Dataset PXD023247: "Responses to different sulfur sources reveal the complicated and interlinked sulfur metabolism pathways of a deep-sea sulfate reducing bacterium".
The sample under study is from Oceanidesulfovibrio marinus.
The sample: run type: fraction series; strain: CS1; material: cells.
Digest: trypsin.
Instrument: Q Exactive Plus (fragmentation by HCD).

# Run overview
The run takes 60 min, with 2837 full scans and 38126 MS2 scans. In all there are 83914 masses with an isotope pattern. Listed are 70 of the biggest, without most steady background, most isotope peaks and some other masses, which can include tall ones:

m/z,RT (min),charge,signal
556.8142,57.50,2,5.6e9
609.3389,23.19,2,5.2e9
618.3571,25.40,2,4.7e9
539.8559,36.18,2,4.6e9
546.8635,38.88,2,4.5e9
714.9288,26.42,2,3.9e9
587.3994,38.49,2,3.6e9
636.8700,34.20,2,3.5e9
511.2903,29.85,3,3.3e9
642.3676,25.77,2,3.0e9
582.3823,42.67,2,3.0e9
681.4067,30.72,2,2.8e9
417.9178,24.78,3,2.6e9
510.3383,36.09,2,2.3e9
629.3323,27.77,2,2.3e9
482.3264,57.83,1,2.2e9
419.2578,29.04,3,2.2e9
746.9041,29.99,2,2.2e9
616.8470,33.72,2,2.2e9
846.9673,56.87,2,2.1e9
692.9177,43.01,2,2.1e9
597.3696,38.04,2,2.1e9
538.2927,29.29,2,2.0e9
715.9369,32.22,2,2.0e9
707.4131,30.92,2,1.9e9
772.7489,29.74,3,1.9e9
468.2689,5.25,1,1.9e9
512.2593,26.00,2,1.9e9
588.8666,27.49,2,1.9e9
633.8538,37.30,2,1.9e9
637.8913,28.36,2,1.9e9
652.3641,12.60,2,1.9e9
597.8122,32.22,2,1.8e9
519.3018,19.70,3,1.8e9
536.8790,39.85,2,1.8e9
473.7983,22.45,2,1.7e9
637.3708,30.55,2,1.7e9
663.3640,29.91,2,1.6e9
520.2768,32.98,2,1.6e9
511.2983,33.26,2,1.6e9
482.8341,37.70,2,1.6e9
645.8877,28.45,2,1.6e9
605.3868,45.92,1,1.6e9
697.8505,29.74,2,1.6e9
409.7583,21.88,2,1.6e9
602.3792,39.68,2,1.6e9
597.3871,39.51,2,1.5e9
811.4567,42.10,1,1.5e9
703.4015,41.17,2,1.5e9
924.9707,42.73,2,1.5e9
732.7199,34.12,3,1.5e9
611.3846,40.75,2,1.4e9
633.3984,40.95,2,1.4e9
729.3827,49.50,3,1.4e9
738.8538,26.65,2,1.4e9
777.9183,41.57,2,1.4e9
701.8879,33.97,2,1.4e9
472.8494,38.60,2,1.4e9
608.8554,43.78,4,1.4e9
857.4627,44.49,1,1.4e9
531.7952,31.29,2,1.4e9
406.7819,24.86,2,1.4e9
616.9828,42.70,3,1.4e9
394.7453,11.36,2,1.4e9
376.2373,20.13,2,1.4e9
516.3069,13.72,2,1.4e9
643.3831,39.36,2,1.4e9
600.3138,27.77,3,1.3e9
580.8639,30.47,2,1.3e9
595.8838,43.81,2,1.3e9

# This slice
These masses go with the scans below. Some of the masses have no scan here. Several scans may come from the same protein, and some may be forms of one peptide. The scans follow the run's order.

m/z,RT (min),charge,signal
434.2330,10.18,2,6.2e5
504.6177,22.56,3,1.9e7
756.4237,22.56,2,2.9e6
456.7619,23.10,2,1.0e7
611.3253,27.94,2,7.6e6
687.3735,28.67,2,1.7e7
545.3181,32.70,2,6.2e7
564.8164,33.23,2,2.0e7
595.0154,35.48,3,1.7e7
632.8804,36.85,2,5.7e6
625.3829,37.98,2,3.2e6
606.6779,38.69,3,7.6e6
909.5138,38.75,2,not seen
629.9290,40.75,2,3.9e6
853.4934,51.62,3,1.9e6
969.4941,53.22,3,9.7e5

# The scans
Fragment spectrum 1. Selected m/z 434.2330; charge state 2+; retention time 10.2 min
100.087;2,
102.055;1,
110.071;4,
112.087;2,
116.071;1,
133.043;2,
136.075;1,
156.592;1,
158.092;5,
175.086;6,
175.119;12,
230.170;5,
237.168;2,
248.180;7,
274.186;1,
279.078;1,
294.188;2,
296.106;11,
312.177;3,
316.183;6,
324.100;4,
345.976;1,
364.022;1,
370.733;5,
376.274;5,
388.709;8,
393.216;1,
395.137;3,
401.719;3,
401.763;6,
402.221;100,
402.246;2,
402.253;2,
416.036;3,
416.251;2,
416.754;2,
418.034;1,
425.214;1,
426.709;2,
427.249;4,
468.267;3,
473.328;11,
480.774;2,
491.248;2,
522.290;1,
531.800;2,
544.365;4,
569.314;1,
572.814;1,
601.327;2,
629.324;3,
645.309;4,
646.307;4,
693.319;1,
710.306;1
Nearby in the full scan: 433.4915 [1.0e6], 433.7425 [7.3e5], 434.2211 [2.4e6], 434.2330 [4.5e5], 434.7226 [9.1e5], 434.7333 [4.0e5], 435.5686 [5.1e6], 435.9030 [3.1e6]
Marked peaks: no ion series assigned
Assignment: no reliable match

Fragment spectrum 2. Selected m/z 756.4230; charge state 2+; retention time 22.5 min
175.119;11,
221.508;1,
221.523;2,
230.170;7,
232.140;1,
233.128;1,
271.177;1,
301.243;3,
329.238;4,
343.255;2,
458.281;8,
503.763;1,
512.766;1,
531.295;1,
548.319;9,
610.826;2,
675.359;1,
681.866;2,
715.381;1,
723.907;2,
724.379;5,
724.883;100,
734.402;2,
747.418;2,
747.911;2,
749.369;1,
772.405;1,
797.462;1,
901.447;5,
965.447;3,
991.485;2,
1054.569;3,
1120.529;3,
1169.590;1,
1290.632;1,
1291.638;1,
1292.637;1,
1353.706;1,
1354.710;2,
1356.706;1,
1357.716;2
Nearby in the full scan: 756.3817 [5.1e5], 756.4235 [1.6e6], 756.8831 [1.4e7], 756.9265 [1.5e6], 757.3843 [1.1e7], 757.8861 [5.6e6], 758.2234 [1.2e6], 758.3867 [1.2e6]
Marked peaks: y1 +R 175.119, y7 797.462, y9 +QE 1054.569, y10 +D 1169.590, b1 +[TMT6plex]-L 343.255, b2 +D 458.281, b4 +QE 715.381, b7^2 +HTA 512.766, y5-H2O^2 271.177, b7-H2O^2 503.763, b9-H2O^2 610.826, parent-H2O^2 747.418, parent-NH3^2 747.911, cleaved tag 230.170
Assignment: [TMT6plex]-LDQEHTALTVR (0.99)

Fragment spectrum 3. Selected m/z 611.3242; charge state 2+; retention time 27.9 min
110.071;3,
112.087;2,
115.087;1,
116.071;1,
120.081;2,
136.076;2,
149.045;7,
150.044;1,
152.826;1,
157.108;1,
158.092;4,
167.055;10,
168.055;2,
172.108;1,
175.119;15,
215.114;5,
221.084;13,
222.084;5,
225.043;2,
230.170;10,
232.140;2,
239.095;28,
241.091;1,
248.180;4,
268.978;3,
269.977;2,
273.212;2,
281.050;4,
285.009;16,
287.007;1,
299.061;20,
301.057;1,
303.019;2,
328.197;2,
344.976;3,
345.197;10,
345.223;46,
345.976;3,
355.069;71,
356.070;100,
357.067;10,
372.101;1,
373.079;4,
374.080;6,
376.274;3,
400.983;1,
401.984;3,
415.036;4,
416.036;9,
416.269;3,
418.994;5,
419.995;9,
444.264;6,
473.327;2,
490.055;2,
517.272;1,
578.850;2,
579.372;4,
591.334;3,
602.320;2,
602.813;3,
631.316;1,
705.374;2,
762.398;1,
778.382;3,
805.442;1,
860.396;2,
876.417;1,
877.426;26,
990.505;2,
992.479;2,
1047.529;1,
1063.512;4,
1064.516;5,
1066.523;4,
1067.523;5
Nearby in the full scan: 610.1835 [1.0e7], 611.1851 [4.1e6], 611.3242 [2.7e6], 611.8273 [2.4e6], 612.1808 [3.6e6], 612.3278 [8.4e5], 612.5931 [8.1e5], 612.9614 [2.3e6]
Marked peaks: y1 +R 175.119, y2 +G 232.140, y3 +I 345.223, y5 +GD 517.272, y6 +N 631.316, y7 +F 778.382, b1 +[TMT6plex]-D 345.197, b2 +V 444.264, b3 +F 591.334, b4 +N 705.374, b5 +G 762.398, b6 +D 877.426, b7 +I 990.505, b8 +G 1047.529, y1-H2O 157.108, y1-NH3 158.092, y2-NH3 215.114, y3-NH3 328.197, b6-NH3 860.396, a2 416.269, parent-H2O^2 602.320, parent-NH3^2 602.813, immonium R-NH3 112.087, immonium F 120.081, cleaved tag 230.170
Assignment: [TMT6plex]-DVFNGDIGR (0.99)

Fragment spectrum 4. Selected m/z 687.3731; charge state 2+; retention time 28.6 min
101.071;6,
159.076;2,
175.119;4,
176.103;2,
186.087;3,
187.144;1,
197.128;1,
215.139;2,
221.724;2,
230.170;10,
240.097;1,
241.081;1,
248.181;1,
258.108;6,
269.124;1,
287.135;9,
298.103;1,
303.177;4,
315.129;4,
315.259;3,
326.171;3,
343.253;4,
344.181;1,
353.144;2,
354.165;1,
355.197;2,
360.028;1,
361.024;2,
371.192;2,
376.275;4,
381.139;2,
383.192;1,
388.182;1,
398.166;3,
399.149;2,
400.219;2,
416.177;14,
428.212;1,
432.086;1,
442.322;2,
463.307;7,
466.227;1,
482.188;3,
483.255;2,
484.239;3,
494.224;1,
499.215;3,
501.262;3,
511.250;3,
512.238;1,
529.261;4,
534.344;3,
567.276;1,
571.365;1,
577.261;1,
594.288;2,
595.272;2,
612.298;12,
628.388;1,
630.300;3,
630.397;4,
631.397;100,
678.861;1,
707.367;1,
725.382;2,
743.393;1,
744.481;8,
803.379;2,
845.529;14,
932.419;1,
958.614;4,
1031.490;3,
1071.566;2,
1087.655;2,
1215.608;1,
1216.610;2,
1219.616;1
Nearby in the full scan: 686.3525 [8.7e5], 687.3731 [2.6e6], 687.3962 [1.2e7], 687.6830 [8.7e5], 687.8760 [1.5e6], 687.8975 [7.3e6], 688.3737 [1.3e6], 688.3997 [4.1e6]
Marked peaks: y1 +R 175.119, y2 +Q 303.177, y6 803.379, y7 +E 932.419, y8 +V 1031.490, b1 +[TMT6plex]-I 343.253, b2 +V 442.322, b3 +E 571.365, b4 +G 628.388, b7 +WQE 1071.566, a1 315.259, parent-NH3^2 678.861, immonium Q 101.071, cleaved tag 230.170
Assignment: [TMT6plex]-IVEGWQEQR (0.90)

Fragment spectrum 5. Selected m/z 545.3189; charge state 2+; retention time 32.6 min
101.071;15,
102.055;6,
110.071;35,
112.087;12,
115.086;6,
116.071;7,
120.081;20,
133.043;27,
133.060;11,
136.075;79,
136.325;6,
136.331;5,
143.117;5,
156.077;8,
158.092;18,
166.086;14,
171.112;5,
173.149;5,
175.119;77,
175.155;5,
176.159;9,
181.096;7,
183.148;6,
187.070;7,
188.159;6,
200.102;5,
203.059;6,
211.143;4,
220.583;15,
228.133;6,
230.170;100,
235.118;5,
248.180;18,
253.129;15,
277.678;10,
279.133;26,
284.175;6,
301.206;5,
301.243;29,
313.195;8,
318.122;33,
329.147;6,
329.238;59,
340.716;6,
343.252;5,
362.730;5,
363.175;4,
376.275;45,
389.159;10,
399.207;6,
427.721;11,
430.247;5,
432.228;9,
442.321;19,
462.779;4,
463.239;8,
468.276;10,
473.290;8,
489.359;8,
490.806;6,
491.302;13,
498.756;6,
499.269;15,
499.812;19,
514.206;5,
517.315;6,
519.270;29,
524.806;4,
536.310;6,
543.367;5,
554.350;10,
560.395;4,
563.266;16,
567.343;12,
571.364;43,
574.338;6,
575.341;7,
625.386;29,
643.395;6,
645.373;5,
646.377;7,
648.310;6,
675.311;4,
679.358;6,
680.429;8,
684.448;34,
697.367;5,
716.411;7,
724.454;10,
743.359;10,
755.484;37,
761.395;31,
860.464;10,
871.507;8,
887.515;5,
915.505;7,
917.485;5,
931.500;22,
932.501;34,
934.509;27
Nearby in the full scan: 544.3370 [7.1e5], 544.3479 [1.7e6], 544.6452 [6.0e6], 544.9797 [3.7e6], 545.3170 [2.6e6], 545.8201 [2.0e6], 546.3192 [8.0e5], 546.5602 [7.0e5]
Marked peaks: y1 +R 175.119, y4 +LAC[Carbamidomethyl] 519.270, y5 +E 648.310, y6 +L 761.395, b1 +[TMT6plex]-V 329.238, b2 +L 442.321, b3 +E 571.364, b4 +L 684.448, b5 +A 755.484, y1-NH3 158.092, y2-NH3 318.122, y3-NH3 389.159, a1 301.243, a3 543.367, parent-H2O^2 536.310, immonium E 102.055, immonium R-NH3 112.087, immonium C(cam) 133.043, cleaved tag 230.170
Assignment: [TMT6plex]-VLELAC[Carbamidomethyl]R (0.99)

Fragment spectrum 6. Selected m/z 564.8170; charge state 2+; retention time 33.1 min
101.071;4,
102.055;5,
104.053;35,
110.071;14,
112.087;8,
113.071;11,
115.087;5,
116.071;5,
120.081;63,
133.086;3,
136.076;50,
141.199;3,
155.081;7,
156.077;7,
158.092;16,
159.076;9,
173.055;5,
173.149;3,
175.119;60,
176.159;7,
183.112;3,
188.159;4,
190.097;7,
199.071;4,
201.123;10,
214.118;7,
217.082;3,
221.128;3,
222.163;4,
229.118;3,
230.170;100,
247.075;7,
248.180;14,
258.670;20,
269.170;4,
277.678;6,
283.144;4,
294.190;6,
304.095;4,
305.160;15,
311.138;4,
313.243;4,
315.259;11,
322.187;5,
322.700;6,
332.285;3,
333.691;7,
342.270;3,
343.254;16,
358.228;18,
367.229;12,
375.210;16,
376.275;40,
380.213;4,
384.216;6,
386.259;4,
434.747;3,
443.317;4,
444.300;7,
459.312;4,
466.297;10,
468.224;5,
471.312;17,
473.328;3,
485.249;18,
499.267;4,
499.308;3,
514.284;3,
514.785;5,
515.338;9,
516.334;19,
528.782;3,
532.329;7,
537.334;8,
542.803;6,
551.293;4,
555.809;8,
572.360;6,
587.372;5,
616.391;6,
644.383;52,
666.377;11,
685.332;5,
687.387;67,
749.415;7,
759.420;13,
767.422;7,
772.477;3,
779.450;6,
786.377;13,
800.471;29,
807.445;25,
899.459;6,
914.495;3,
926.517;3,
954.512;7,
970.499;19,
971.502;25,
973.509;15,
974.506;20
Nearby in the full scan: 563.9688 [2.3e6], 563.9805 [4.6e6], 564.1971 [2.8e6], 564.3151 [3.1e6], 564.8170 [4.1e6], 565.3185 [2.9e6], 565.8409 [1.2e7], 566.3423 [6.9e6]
Marked peaks: y1 +R 175.119, y2 +F 322.187, y3 +Y 485.249, y5 +AE 685.332, y6 +T 786.377, b1 +[TMT6plex]-L 343.254, b2 +T 444.300, b3 +A 515.338, b4 +E 644.383, b5 +Y 807.445, b6 +F 954.512, y1-NH3 158.092, y2-NH3 305.160, y3-NH3 468.224, a1 315.259, a5 779.450, a6 926.517, parent-H2O^2 555.809, immonium E 102.055, immonium R-NH3 112.087, immonium F 120.081, immonium Y 136.076, cleaved tag 230.170
Assignment: [TMT6plex]-LTAEYFR (0.99)

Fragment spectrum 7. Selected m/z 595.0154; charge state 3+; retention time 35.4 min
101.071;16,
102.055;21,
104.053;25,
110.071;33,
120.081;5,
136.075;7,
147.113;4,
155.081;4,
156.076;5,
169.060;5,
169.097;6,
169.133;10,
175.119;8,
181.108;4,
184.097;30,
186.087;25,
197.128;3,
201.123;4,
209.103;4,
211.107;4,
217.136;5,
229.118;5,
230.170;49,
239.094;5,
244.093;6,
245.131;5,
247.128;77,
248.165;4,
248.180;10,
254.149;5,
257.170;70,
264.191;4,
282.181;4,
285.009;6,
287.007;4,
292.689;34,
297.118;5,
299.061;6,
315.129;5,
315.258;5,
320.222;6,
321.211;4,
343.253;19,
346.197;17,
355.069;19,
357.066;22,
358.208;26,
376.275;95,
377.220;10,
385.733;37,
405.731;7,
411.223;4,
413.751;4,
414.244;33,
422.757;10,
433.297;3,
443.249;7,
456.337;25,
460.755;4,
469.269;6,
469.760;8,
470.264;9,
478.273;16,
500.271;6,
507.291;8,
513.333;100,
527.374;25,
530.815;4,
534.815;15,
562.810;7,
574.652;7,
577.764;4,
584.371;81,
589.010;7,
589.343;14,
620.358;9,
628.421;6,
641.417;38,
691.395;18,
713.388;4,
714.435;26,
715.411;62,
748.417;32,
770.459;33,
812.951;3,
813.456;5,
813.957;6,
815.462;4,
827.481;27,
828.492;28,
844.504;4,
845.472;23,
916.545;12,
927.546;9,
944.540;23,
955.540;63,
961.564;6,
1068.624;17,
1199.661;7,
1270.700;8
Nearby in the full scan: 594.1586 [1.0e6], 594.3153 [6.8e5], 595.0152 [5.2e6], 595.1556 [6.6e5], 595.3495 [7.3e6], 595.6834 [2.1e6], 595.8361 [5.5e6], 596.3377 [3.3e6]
Marked peaks: y1 +K[TMT6plex] 376.275, y2 +H 513.333, y2^2 257.170, y3 +A 584.371, y3^2 292.689, y4 +M 715.411, y4^2 358.208, y5 +L 828.492, y7^2 +GQ 507.291, b1 +[TMT6plex]-L 343.253, b2 +L 456.337, b3 +A 527.374, b4 +N 641.417, b5 +E 770.459, b6 +G 827.481, b7 +Q 955.540, b8 +L 1068.624, b9 +M 1199.661, b10 +A 1270.700, y6-NH3^2 470.264, y8-H2O^2 562.810, a1 315.258, a7 927.546, parent-H2O^3 589.010, parent-NH3^3 589.343, internal-AH-CO 181.108, internal-AN 186.087, internal-AH 209.103, internal-LM-CO 217.136, internal-NE 244.093, internal-LM 245.131, internal-ANE-H2O 297.118, internal-ANE 315.129, immonium Q 101.071, immonium E 102.055, immonium M 104.053, immonium H 110.071, cleaved tag 230.170
Assignment: [TMT6plex]-LLANEGQLMAHK[TMT6plex] (0.99)

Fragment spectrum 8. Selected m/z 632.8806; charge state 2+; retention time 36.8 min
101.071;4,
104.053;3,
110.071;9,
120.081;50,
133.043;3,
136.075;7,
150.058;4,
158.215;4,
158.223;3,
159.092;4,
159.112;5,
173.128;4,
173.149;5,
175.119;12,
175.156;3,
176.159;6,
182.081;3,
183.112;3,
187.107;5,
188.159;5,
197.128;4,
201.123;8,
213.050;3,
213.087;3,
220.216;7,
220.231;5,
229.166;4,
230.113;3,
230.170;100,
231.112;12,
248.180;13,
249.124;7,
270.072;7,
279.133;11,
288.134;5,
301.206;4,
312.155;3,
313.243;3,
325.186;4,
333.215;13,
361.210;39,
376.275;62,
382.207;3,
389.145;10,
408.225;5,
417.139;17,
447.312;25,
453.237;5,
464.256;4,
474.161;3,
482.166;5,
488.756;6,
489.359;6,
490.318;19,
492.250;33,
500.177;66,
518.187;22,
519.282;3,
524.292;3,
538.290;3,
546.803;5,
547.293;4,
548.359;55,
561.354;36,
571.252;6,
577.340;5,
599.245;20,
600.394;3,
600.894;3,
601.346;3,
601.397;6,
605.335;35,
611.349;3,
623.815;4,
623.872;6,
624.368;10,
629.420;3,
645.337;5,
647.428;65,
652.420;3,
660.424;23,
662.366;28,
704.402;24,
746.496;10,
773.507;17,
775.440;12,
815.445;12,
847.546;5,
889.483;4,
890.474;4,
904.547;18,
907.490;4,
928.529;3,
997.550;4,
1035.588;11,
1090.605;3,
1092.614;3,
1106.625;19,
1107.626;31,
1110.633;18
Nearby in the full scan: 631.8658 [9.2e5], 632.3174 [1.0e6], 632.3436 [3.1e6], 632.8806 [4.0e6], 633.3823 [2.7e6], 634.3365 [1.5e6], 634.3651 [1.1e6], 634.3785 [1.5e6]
Marked peaks: y1 +K[TMT6plex] 376.275, y2 +N 490.318, y3 +A 561.354, y4 +V 660.424, y5 +L 773.507, y6 +M 904.547, b1 +[TMT6plex]-M 361.210, b2 +M 492.250, b3 +L 605.335, b4 +V 704.402, b5 +A 775.440, b6 +N 889.483, a1 333.215, a2 464.256, a3 577.340, parent-H2O^2 623.872, parent-NH3^2 624.368, immonium M 104.053, cleaved tag 230.170
Assignment: [TMT6plex]-MMLVANK[TMT6plex] (0.99)

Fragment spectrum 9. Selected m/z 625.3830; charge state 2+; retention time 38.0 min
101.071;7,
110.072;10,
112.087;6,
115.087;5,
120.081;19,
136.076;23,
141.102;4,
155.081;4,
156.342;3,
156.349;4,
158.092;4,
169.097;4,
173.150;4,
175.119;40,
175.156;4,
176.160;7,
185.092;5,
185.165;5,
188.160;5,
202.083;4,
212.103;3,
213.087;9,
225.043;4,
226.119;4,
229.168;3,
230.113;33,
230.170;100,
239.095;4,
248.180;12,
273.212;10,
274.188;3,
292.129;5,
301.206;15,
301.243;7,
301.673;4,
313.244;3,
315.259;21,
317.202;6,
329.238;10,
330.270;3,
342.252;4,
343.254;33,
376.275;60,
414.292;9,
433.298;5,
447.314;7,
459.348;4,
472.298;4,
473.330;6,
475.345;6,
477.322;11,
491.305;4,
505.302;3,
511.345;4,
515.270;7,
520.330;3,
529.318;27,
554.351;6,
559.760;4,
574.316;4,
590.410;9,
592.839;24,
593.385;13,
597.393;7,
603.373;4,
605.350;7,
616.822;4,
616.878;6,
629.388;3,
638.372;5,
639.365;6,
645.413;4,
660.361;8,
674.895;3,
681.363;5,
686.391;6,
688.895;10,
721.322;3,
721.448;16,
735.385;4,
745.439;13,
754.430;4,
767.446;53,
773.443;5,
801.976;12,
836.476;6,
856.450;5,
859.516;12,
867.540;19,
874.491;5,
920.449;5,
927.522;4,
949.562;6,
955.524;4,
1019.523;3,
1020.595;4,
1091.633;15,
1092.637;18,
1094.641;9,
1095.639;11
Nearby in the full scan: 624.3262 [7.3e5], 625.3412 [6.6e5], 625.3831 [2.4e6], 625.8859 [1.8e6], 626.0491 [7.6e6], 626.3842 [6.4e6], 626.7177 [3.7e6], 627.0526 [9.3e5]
Marked peaks: y1 +K[TMT6plex] 376.275, y2 +T 477.322, y3 +I 590.410, y4 +M 721.448, y5 +D 836.476, y6 +L 949.562, b1 +[TMT6plex]-A 301.206, b2 +L 414.292, b3 +D 529.318, b4 +M 660.361, b5 +I 773.443, b6 +T 874.491, a1 273.212, parent-NH3^2 616.878, cleaved tag 230.170
Assignment: [TMT6plex]-ALDMITK[TMT6plex] (0.99)

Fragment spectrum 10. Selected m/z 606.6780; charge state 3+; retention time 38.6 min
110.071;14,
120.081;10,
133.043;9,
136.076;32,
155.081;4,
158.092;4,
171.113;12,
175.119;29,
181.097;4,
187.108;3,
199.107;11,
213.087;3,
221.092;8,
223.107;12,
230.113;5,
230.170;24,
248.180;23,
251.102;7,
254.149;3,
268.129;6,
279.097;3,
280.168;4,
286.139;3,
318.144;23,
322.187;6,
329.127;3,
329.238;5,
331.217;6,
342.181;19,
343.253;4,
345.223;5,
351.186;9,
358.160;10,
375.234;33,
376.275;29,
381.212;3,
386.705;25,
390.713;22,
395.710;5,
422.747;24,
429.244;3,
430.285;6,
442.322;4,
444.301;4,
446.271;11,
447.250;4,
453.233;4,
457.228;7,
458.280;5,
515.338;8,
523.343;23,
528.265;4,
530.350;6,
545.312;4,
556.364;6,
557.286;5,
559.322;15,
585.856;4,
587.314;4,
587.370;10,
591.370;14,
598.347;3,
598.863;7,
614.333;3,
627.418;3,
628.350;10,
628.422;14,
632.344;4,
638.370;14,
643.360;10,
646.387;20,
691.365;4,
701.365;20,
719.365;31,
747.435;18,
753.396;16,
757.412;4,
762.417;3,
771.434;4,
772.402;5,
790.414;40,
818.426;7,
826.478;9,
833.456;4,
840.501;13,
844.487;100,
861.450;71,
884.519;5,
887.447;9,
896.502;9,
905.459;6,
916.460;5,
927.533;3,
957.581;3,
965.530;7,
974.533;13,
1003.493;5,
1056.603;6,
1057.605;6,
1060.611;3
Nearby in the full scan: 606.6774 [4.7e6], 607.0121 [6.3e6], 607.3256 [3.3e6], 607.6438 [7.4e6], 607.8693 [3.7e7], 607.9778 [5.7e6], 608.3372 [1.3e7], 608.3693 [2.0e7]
Marked peaks: y1 +R 175.119, y3 +GI 345.223, y4 +T 446.271, y6 +SI 646.387, y7 +T 747.435, y8 +P 844.487, y8^2 422.747, b1 +[TMT6plex]-V 329.238, b2 +E 458.280, b3 +S 545.312, b4 +S 632.344, b6 +SA 790.414, b7 +A 861.450, b8 +L 974.533, y1-NH3 158.092, y4-NH3 429.244, y8-H2O 826.478, y13-H2O^2 628.350, b4-H2O 614.333, b5-H2O 701.365, b6-H2O 772.402, a2 430.285, a6 762.417, a7 833.456, internal-SAA 230.113, internal-PTS-H2O 268.129, internal-PTS 286.139, cleaved tag 230.170
Assignment: [TMT6plex]-VESSSAALPTSITGIR (0.99)
Probable second peptide in the scan: [TMT6plex]-SLEC[Carbamidomethyl]VSYDDFK[TMT6plex], charge 3, m/z 607.64; its peaks: y1 376.275, y2 523.343, y3 638.370, y4 753.396, b5 818.426, b6 905.459, y5 916.460, y6 1003.493

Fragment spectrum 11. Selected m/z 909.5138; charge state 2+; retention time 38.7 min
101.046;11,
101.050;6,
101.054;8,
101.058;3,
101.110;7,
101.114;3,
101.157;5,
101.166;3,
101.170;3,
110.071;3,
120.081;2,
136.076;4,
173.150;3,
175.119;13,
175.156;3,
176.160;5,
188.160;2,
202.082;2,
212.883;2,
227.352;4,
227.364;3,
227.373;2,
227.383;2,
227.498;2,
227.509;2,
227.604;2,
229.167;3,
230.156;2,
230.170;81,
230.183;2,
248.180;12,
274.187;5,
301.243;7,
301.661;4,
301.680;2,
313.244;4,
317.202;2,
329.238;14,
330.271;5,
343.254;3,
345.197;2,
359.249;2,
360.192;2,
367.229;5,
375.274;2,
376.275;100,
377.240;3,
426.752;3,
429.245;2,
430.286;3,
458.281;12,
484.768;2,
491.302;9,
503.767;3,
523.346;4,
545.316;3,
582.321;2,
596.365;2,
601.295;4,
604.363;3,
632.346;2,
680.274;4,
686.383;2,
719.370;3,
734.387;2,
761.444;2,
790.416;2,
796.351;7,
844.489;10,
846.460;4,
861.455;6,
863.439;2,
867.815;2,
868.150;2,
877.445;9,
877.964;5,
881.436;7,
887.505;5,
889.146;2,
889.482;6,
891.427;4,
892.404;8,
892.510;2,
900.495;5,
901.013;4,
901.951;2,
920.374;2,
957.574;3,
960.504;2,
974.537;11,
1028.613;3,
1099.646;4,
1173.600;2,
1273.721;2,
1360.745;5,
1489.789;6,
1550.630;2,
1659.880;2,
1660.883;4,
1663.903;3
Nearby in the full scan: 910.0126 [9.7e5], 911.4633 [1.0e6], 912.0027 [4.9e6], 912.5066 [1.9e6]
Same neutral mass as scan 10, at another charge and at about the same time. The peaks in common include that scan's b2, b3, b4, b6, b7, b8, y1 and y8.
Marked peaks: y1 +R 175.119, y8 844.489, y9 +L 957.574, y10 +A 1028.613, y11 +A 1099.646, y13 +SS 1273.721, y14 +S 1360.745, y15 +E 1489.789, b1 +[TMT6plex]-V 329.238, b2 +E 458.281, b3 +S 545.316, b4 +S 632.346, b6 +SA 790.416, b7 +A 861.455, b8 +L 974.537, y4-NH3 429.245, a1 301.243, a2 430.286, cleaved tag 230.170
Assignment: [TMT6plex]-VESSSAALPTSITGIR (0.99)

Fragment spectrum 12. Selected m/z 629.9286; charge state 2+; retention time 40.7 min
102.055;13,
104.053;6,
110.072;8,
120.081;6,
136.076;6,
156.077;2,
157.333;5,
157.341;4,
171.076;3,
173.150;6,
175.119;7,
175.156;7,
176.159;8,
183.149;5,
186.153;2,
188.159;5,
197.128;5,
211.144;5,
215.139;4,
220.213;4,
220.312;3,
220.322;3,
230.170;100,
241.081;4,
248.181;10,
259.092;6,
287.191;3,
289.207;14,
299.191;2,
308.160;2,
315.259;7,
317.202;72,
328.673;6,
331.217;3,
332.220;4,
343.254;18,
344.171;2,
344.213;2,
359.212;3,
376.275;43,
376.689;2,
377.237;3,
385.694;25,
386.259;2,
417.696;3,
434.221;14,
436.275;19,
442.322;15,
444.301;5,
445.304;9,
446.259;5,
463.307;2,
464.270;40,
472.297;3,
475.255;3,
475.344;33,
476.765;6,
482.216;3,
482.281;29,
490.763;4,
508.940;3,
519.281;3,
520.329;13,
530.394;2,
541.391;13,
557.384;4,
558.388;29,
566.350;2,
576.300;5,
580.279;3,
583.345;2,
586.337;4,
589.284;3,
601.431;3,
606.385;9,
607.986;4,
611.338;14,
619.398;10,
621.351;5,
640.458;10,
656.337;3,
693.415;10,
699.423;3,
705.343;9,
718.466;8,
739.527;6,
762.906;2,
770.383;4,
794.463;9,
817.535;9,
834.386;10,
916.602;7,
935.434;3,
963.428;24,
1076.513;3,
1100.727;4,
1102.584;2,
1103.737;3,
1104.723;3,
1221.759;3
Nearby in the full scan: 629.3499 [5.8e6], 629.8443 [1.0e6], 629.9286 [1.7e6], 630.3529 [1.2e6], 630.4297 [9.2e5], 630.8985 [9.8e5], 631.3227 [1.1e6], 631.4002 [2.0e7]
Marked peaks: y1 +K[TMT6plex] 376.275, y2 +S 463.307, y3 +G 520.329, y4 +V 619.398, y5 +V 718.466, y6 +V 817.535, y7 +V 916.602, b1 +[TMT6plex]-L 343.254, b2 +V 442.322, b3 +V 541.391, b4 +V 640.458, b5 +V 739.527, a1 315.259, cleaved tag 230.170
Assignment: [TMT6plex]-LVVVVGSK[TMT6plex] (0.99)

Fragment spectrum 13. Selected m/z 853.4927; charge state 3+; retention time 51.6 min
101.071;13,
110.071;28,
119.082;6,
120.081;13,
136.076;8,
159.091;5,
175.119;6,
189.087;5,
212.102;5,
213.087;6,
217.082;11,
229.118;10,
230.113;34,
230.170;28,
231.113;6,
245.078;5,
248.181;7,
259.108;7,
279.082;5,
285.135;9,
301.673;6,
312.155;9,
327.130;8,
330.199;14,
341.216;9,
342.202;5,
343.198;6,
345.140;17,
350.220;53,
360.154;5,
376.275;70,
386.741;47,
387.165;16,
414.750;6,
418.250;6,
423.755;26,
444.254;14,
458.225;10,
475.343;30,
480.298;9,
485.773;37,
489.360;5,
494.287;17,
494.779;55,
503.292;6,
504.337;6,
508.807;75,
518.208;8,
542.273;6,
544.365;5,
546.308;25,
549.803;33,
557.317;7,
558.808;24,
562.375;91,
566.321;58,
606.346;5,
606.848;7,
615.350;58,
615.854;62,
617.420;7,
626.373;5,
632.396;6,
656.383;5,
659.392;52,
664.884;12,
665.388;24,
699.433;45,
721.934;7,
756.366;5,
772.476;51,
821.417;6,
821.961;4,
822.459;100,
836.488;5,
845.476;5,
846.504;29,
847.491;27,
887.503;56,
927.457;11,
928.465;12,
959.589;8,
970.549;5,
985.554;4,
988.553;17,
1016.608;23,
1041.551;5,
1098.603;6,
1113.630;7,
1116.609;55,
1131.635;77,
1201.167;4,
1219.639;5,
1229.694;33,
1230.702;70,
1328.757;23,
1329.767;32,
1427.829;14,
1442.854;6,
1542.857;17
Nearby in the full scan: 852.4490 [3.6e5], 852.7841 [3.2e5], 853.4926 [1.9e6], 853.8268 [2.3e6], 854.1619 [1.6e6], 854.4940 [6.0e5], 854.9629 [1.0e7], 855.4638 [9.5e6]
Marked peaks: y1 +K[TMT6plex] 376.275, y2 +V 475.343, y3 +S 562.375, y4 +H 699.433, y4^2 350.220, y5 +F 846.504, y5^2 423.755, y6 +L 959.589, y6^2 480.298, y7 +G 1016.608, y7^2 508.807, y8 +N[Deamidated] 1131.635, y8^2 566.321, y9 +V 1230.702, y9^2 615.854, y10 +V 1329.767, y10^2 665.388, y11 +I 1442.854, y11^2 721.934, y13^2 +TQ 836.488, b2 +[TMT6plex]-ST 418.250, b3 +Q 546.308, b4 +L 659.392, b5 +L 772.476, b6 +D 887.503, b7 +T 988.553, b8 +Q 1116.609, b9 +I 1229.694, b10 +V 1328.757, b11 +V 1427.829, b12 +N[Deamidated] 1542.857, y3-H2O 544.365, y4-H2O^2 341.216, y5-H2O^2 414.750, y8-H2O 1113.630, y8-H2O^2 557.317, y9-H2O^2 606.848, y10-H2O^2 656.383, b7-H2O 970.549, b8-H2O 1098.603, parent-H2O^3 847.491, internal-DT-CO 189.087, internal-TQ-H2O 212.102, internal-DT 217.082, internal-LD 229.118, internal-TQ 230.113, internal-FH 285.135, internal-DTQ-H2O 327.130, internal-LLD 342.202, internal-TQL 343.198, internal-DTQ 345.140, internal-LDTQ 458.225, immonium Q 101.071, immonium H 110.071, immonium F 120.081, cleaved tag 230.170
Assignment: [TMT6plex]-STQLLDTQIVVN[Deamidated]GLFHSVK[TMT6plex] (0.99)

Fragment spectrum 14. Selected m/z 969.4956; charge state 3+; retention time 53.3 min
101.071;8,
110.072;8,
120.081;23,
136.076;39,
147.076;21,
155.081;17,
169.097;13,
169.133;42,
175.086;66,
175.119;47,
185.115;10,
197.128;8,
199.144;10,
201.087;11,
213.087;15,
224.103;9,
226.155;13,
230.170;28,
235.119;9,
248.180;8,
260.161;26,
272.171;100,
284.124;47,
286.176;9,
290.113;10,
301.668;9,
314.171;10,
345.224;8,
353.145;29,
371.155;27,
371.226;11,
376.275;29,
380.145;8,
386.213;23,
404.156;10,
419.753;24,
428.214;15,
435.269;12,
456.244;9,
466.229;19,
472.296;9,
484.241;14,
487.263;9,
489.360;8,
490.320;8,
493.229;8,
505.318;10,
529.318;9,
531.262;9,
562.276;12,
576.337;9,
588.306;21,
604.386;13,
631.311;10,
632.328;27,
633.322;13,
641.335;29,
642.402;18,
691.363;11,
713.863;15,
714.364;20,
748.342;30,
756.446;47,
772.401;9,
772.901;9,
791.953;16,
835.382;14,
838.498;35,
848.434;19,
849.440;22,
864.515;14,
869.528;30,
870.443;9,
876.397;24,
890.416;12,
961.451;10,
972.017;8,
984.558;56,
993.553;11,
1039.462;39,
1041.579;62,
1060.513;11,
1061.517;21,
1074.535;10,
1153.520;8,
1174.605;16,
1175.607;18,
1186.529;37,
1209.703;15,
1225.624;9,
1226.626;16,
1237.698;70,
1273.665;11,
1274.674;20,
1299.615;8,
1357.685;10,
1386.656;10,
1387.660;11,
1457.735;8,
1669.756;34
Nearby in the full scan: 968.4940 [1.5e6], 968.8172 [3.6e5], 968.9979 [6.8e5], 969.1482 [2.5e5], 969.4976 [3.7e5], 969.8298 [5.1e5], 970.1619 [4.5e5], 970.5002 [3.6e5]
Marked peaks: y1 +R 175.119, y2 +P 272.171, y3 +N 386.213, y4 +T 487.263, y5 +T 588.306, y6 +C[Carbamidomethyl] 748.342, y7 +Q 876.397, y8 +Y 1039.462, y9 +F 1186.529, y10 +L 1299.615, y11 +S 1386.656, y14 +PAD 1669.756, y14^2 835.382, b2 +[TMT6plex]-EL 472.296, b3 +G 529.318, b4 +L 642.402, b5 +N 756.446, b6 +I 869.528, b7 +D 984.558, b8 +G 1041.579, b10 +PV 1237.698, a10 1209.703, internal-PAD 284.124, internal-PADS 371.155, internal-LNID 456.244, internal-PADSL 484.241, internal-PADSLF 631.311, immonium Q 101.071, immonium F 120.081, immonium Y 136.076, cleaved tag 230.170, y11 M+1 1387.660
Assignment: [TMT6plex]-ELGLNIDGPVPADSLFYQC[Carbamidomethyl]TTNPR (0.99)

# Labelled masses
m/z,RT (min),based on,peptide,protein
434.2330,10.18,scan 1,unknown,-
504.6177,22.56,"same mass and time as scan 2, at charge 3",[TMT6plex]-LDQEHTALTVR,ATP-dependent RecD-like DNA helicase (A0A6P1ZDU4)
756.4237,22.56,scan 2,[TMT6plex]-LDQEHTALTVR,ATP-dependent RecD-like DNA helicase (A0A6P1ZDU4)
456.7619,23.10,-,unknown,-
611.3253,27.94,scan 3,[TMT6plex]-DVFNGDIGR,ATP-dependent RecD-like DNA helicase (A0A6P1ZDU4)
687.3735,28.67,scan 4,[TMT6plex]-IVEGWQEQR,ATP-dependent RecD-like DNA helicase (A0A6P1ZDU4)
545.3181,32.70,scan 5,[TMT6plex]-VLELAC[Carbamidomethyl]R,4-hydroxythreonine-4-phosphate dehydrogenase (A0ABX6NBN6)
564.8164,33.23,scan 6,[TMT6plex]-LTAEYFR,ATP-dependent RecD-like DNA helicase (A0A6P1ZDU4)
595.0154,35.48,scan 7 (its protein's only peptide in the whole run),[TMT6plex]-LLANEGQLMAHK[TMT6plex],Cobalamin biosynthesis protein CbiG (A0ABX6NGN8) (rests on one peptide)
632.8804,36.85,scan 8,[TMT6plex]-MMLVANK[TMT6plex],4-hydroxythreonine-4-phosphate dehydrogenase (A0ABX6NBN6)
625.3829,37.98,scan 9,[TMT6plex]-ALDMITK[TMT6plex],4-hydroxythreonine-4-phosphate dehydrogenase (A0ABX6NBN6)
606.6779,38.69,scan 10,[TMT6plex]-VESSSAALPTSITGIR,ATP-dependent RecD-like DNA helicase (A0A6P1ZDU4)
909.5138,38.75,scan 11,[TMT6plex]-VESSSAALPTSITGIR,ATP-dependent RecD-like DNA helicase (A0A6P1ZDU4)
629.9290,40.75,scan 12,[TMT6plex]-LVVVVGSK[TMT6plex],ATP-dependent RecD-like DNA helicase (A0A6P1ZDU4)
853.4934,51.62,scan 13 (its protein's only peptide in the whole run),[TMT6plex]-STQLLDTQIVVN[Deamidated]GLFHSVK[TMT6plex],PAS domain-containing sensor histidine kinase (A0ABX6NH37) (rests on one peptide)
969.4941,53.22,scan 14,[TMT6plex]-ELGLNIDGPVPADSLFYQC[Carbamidomethyl]TTNPR,4-hydroxythreonine-4-phosphate dehydrogenase (A0ABX6NBN6)

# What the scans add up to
- Scans 2, 3, 4, 6, 10, 11 and 12: 6 peptides of ATP-dependent RecD-like DNA helicase (DQK91_14530, A0A6P1ZDU4). These scans cover residues 89-104, 156-164, 286-292, 625-633, 637-647 and 709-716 of its 746 residues.
- Scans 5, 8, 9 and 14: 4 peptides of 4-hydroxythreonine-4-phosphate dehydrogenase (E8L03_03245, A0ABX6NBN6). These scans cover residues 45-51, 155-161, 176-182 and 238-261 of its 335 residues.